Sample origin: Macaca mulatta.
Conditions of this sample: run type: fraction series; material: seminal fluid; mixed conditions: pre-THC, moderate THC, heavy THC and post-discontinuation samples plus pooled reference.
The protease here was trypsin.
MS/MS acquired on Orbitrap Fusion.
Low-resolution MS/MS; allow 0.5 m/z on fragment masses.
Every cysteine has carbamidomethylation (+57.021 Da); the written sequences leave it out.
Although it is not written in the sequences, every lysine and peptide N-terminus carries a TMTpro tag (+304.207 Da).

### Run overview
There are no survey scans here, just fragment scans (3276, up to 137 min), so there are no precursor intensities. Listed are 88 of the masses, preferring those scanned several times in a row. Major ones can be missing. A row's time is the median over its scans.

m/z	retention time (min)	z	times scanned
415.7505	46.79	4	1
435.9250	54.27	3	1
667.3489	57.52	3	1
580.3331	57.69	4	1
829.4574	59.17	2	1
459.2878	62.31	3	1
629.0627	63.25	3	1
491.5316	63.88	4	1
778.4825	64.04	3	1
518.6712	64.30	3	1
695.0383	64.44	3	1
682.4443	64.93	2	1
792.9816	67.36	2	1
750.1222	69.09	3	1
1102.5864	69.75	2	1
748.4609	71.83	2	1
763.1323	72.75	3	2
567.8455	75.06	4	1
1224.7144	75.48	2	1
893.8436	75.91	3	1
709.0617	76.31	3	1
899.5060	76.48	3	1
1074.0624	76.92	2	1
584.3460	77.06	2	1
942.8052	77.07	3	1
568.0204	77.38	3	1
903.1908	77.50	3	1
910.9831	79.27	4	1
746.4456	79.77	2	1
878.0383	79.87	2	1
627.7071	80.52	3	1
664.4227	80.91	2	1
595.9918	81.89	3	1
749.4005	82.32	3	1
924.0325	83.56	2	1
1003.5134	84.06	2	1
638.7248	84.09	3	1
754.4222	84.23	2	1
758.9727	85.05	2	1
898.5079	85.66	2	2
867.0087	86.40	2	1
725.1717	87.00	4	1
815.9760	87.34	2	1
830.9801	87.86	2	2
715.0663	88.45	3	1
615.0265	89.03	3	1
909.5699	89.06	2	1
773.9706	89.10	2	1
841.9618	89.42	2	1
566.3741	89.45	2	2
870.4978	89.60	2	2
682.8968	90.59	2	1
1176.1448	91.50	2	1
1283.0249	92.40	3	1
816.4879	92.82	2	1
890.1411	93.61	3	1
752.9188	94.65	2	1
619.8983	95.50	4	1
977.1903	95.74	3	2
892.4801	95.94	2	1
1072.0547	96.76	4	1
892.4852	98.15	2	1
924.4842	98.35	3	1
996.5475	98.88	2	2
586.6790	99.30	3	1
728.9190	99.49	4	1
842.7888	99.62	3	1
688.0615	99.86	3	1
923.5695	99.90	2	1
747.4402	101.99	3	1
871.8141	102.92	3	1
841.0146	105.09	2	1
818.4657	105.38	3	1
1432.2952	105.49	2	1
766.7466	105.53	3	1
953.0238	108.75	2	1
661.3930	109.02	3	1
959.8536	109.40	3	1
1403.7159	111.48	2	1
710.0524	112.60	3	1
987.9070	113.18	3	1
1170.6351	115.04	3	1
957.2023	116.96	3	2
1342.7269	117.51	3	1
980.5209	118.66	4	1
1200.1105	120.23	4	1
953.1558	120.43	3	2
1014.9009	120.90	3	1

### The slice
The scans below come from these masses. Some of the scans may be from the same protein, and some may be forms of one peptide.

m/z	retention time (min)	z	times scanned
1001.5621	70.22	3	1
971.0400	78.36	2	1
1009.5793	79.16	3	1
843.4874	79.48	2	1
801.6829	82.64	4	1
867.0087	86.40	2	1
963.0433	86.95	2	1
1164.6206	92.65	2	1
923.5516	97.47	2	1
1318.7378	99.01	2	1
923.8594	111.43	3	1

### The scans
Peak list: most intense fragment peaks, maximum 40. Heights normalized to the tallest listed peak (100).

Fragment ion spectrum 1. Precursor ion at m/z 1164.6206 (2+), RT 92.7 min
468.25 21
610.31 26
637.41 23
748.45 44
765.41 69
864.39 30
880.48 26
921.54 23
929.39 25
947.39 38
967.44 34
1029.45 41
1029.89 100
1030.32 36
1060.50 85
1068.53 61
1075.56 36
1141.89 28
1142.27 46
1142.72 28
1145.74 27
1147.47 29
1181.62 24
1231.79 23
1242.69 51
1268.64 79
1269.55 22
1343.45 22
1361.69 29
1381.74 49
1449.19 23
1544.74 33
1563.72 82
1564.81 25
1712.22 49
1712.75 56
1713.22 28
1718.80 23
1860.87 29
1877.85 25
Peak assignments: 637.41 = y2 | 765.41 = y3 | 880.48 = y4 | 967.44 = y5 | 1068.53 = y6 | 1181.62 = y7 | 1268.64 = y8 | 1381.74 = y9 | 1544.74 = y10 | 1718.80 = y12 | 1860.87 = y14 | 468.25 = b1 | 610.31 = b3 | 947.39 = b6 | 1060.50 = b7 | 1147.47 = b8 | 1361.69 = b10 | 1563.72 = b12 | 1877.85 = b14 | 929.39 = b6-H2O | 1242.69 = b9-H2O | 1269.55 = y8 isotope | 1564.81 = b12 isotope
Top candidate: YAASSYLSLTSDQWK (0.99)

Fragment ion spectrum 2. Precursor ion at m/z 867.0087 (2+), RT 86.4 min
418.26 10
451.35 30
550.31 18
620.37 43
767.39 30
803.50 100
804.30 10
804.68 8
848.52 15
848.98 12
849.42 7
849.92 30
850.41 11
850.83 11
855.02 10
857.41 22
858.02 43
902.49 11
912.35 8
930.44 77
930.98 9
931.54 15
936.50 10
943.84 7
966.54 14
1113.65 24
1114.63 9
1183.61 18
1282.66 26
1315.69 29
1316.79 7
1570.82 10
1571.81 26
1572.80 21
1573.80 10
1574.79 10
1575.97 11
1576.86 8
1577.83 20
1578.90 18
Peak assignments: 451.35 = y1 | 550.31 = y2 | 803.50 = y5 | 966.54 = y6 | 1113.65 = y7 | 1315.69 = y9 | 418.26 = b1 | 620.37 = b3 | 767.39 = b4 | 930.44 = b5 | 1183.61 = b8 | 1282.66 = b9 | 912.35 = b5-H2O | 902.49 = a5 | 858.02 = parent-H2O 2+ | 804.30 = y5 isotope | 1114.63 = y7 isotope | 1316.79 = y9 isotope
Top candidate: ISDFYPGVVK (0.99)

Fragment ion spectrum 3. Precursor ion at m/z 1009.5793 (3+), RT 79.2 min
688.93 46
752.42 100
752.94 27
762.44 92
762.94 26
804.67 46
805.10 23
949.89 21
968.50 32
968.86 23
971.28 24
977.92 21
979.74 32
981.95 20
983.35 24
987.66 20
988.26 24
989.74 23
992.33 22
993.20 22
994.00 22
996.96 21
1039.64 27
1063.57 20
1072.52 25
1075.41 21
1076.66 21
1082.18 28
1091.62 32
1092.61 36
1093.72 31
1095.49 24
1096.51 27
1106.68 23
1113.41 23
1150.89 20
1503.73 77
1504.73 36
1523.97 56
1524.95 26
Peak assignments: 1503.73 = y11 | 752.42 = y11 2+ | 1063.57 = b5 | 688.93 = b8 2+ | 1523.97 = b9 | 762.44 = b9 2+ | 1075.41 = b15 2+ | 1504.73 = y11 isotope | 1524.95 = b9 isotope
Top candidate: KAAPSVTLFPPSSEELQANK (0.40)

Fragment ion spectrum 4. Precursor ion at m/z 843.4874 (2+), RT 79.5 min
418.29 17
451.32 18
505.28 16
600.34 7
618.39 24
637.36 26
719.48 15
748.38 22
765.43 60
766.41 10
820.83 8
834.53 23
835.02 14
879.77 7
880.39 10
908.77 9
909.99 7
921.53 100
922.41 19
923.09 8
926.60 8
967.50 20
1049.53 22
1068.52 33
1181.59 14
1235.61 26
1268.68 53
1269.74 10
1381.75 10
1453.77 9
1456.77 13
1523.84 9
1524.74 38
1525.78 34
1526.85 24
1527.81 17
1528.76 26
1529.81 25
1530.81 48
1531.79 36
Relative to scan 1, this peptide measures about 642.27 Da lighter. Recurring here: scan 1's y2, y3, y4, y5, y6, y7 and y8. Shifted by that mass: scan 1's b7 to 418.29 (b1 here), b8 to 505.28 (b2 here), b10 to 719.48 (b4 here), b12 to 921.53 (b6 here), b14 to 1235.61 (b8 here).
Peak assignments: 451.32 = y1 | 637.36 = y2 | 765.43 = y3 | 880.39 = y4 | 967.50 = y5 | 1068.52 = y6 | 1181.59 = y7 | 1268.68 = y8 | 418.29 = b1 | 505.28 = b2 | 618.39 = b3 | 719.48 = b4 | 921.53 = b6 | 1049.53 = b7 | 1235.61 = b8 | 748.38 = y3-NH3 | 600.34 = b3-H2O | 834.53 = parent-H2O 2+ | 766.41 = y3 isotope | 922.41 = b6 isotope | 1269.74 = y8 isotope
Top candidate: LSLTSDQWK (0.99)

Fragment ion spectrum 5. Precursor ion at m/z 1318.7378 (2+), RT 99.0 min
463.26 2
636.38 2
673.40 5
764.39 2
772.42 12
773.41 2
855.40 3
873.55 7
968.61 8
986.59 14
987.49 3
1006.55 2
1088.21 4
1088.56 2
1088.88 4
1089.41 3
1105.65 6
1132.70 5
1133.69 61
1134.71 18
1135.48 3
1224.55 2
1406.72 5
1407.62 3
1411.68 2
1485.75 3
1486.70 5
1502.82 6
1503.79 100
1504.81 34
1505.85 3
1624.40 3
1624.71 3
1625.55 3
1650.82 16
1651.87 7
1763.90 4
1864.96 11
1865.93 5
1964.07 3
Peak assignments: 636.38 = y3 | 764.39 = y4 | 1006.55 = y6 | 1406.72 = y10 | 1503.79 = y11 | 1650.82 = y12 | 1763.90 = y13 | 1864.96 = y14 | 1964.07 = y15 | 463.26 = b2 | 673.40 = b4 | 772.42 = b5 | 873.55 = b6 | 986.59 = b7 | 1133.69 = b8 | 1485.75 = y11-H2O | 1486.70 = y11-NH3 | 855.40 = b6-H2O | 968.61 = b7-H2O | 1105.65 = a8 | 773.41 = b5 isotope | 987.49 = b7 isotope | 1134.71 = b8 isotope | 1407.62 = y10 isotope | 1504.81 = y11 isotope | 1651.87 = y12 isotope | 1865.93 = y14 isotope
Top candidate: ASPLVTLFPPSSEELQANK (0.99)

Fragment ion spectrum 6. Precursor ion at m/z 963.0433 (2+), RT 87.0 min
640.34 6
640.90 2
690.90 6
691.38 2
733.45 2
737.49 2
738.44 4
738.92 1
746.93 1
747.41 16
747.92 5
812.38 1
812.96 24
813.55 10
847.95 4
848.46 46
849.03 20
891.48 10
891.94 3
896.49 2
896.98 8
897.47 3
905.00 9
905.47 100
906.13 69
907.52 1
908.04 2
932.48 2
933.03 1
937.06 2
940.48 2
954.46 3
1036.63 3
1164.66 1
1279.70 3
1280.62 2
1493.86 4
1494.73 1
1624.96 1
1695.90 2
Peak assignments: 737.49 = b1 | 1036.63 = b3 | 1279.70 = b5 | 640.34 = b5 2+ | 690.90 = b6 2+ | 1493.86 = b7 | 747.41 = b7 2+ | 1624.96 = b8 | 812.96 = b8 2+ | 1695.90 = b9 | 848.46 = b9 2+ | 896.98 = b10-NH3 2+ or b10-H2O 2+ | 905.47 = b2-H2O or b10 2+ | 1280.62 = b5 isotope | 1494.73 = b7 isotope
Top candidate: KWIQDTIMANP (0.99)

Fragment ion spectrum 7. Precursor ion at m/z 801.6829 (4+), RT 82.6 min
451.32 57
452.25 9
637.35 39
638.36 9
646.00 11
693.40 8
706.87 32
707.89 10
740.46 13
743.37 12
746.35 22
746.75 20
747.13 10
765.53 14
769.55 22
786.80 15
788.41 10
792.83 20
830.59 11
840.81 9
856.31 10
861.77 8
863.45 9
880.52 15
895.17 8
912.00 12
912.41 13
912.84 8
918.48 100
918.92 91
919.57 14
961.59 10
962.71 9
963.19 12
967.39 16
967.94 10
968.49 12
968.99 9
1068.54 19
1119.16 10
Compared with scan 1, the neutral mass is about 875.48 Da heavier. The peaks in common include scan 1's y2, y3, y4, y5 and y6.
Peak assignments: 451.32 = y1 | 637.35 = y2 | 765.53 = y3 | 880.52 = y4 | 967.39 = y5 | 1068.54 = y6 | 743.37 = b8 2+ | 830.59 = b10 2+ | 912.00 = b11 2+ | 1119.16 = b15 2+ | 863.45 = y4-NH3 | 452.25 = y1 isotope | 638.36 = y2 isotope
Top candidate: QSNNKYAASSYLSLTSDQWK (0.99)

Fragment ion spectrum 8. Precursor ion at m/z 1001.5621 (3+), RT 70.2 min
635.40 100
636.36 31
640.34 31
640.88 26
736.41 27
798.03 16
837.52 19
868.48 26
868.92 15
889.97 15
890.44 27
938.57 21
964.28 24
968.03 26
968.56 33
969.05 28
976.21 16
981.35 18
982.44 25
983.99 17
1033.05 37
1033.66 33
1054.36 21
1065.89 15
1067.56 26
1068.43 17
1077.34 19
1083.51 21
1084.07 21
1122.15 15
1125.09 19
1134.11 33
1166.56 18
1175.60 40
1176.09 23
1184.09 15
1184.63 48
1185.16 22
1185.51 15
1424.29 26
Peak assignments: 635.40 = y3 | 736.41 = y4 | 837.52 = y5 | 938.57 = y6 | 1067.56 = y7 | 1166.56 = y8 | 640.34 = b6 2+ | 890.44 = b12 2+ | 968.56 = b14 2+ | 1033.05 = b15 2+ | 1084.07 = b16 2+ | 1134.11 = b17 2+ | 1184.63 = b18 2+ | 1125.09 = b17-H2O 2+ | 1175.60 = b18-H2O 2+ | 636.36 = y3 isotope | 1068.43 = y7 isotope
Top candidate: VAWKADGSAVN[Deamidated]AGVETTTPSK (0.30); VAWKADGSAVNAGVETTTPSK selected as M+1 (0.20)
The 1 Da shift has two readings: isotope or deamidation.

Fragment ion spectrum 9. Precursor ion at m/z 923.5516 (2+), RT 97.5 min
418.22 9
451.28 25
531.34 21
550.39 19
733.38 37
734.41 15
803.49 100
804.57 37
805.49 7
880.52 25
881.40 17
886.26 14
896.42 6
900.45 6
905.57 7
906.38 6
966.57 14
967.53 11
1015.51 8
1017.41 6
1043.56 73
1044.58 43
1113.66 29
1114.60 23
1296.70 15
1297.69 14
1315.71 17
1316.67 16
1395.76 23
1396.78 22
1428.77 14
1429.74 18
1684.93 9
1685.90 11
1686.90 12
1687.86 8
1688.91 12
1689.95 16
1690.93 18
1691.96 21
Against scan 2, the neutral mass is about 113.09 Da heavier. Recurring here: that scan's b1, y1, y2, y5, y6, y7 and y9. Moved by the same mass: that scan's b3 to 733.38 (b4 here), b4 to 880.52 (b5 here), b5 to 1043.56 (b6 here), b8 to 1296.70 (b9 here), b9 to 1395.76 (b10 here).
Peak assignments: 451.28 = y1 | 550.39 = y2 | 803.49 = y5 | 966.57 = y6 | 1113.66 = y7 | 1315.71 = y9 | 1428.77 = y10 | 418.22 = b1 | 531.34 = b2 | 733.38 = b4 | 880.52 = b5 | 1043.56 = b6 | 1296.70 = b9 | 1395.76 = b10 | 734.41 = b4 isotope | 804.57 = y5 isotope | 881.40 = b5 isotope | 1044.58 = b6 isotope | 1114.60 = y7 isotope | 1316.67 = y9 isotope | 1396.78 = b10 isotope
Top candidate: LISDFYPGVVK (0.99)

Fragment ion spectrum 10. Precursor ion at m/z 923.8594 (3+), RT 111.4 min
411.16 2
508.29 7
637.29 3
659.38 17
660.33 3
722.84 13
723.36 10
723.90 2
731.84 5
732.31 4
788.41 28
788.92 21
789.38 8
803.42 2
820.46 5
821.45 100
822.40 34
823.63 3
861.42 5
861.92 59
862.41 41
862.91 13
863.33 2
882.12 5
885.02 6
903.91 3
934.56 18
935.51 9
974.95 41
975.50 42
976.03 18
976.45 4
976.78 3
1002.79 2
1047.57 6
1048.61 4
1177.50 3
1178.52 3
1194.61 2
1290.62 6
Peak assignments: nothing assigned
Top candidate: unknown

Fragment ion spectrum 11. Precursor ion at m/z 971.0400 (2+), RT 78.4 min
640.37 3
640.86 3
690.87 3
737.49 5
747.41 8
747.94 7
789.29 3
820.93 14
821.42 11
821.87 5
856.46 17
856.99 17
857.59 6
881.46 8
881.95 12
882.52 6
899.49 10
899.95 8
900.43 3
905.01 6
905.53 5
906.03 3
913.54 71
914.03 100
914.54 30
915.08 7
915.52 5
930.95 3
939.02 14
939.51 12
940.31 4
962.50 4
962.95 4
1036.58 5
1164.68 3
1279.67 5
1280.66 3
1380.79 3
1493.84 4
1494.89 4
Relative to scan 6, the neutral mass is about 15.99 Da heavier. Shared peaks include scan 6's b1, b3, b5 and b7. Moved by the same mass, divided by the ion's charge: that scan's b8 2+ to 820.93, b9 2+ to 856.46.
Peak assignments: 737.49 = b1 | 1036.58 = b3 | 1164.68 = b4 | 1279.67 = b5 | 1380.79 = b6 | 1493.84 = b7 | 820.93 = b8 2+ | 856.46 = b9 2+ | 913.54 = b10 2+ | 905.53 = b2-H2O | 1280.66 = b5 isotope | 1494.89 = b7 isotope
Top candidate: KWIQDTIM[Oxidation]ANP (0.99)

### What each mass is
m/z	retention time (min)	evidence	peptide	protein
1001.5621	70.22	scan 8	VAWKADGSAVN[Deamidated]AGVETTTPSK (only a guess)	a variant or close relative of Ig-like domain-containing protein (F7GMK4), if the peptide is right
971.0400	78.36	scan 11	KWIQDTIM[Oxidation]ANP	KLK3
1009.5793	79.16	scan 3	KAAPSVTLFPPSSEELQANK (only a guess)	a variant or close relative of Ig-like domain-containing protein (F7GMK4), if the peptide is right
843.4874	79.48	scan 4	LSLTSDQWK	Ig-like domain-containing protein (F7GMK4)
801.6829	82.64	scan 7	QSNNKYAASSYLSLTSDQWK	Ig-like domain-containing protein (F7GMK4)
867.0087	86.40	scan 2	ISDFYPGVVK	Ig-like domain-containing protein (F7GMK4)
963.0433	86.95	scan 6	KWIQDTIMANP	KLK3
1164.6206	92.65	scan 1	YAASSYLSLTSDQWK	Ig-like domain-containing protein (F7GMK4)
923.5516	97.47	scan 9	LISDFYPGVVK	Ig-like domain-containing protein (F7GMK4)
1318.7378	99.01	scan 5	ASPLVTLFPPSSEELQANK	Ig-like domain-containing protein (F7GMK4)
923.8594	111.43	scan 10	unassigned	-

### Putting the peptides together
- Scans 1, 2, 4, 5, 7 and 9: 6 peptides of Ig-like domain-containing protein (F7GMK4). These scans cover residues 143-161, 167-177 and 199-218 of its 348 residues. Scans 3 and 8 may belong here too.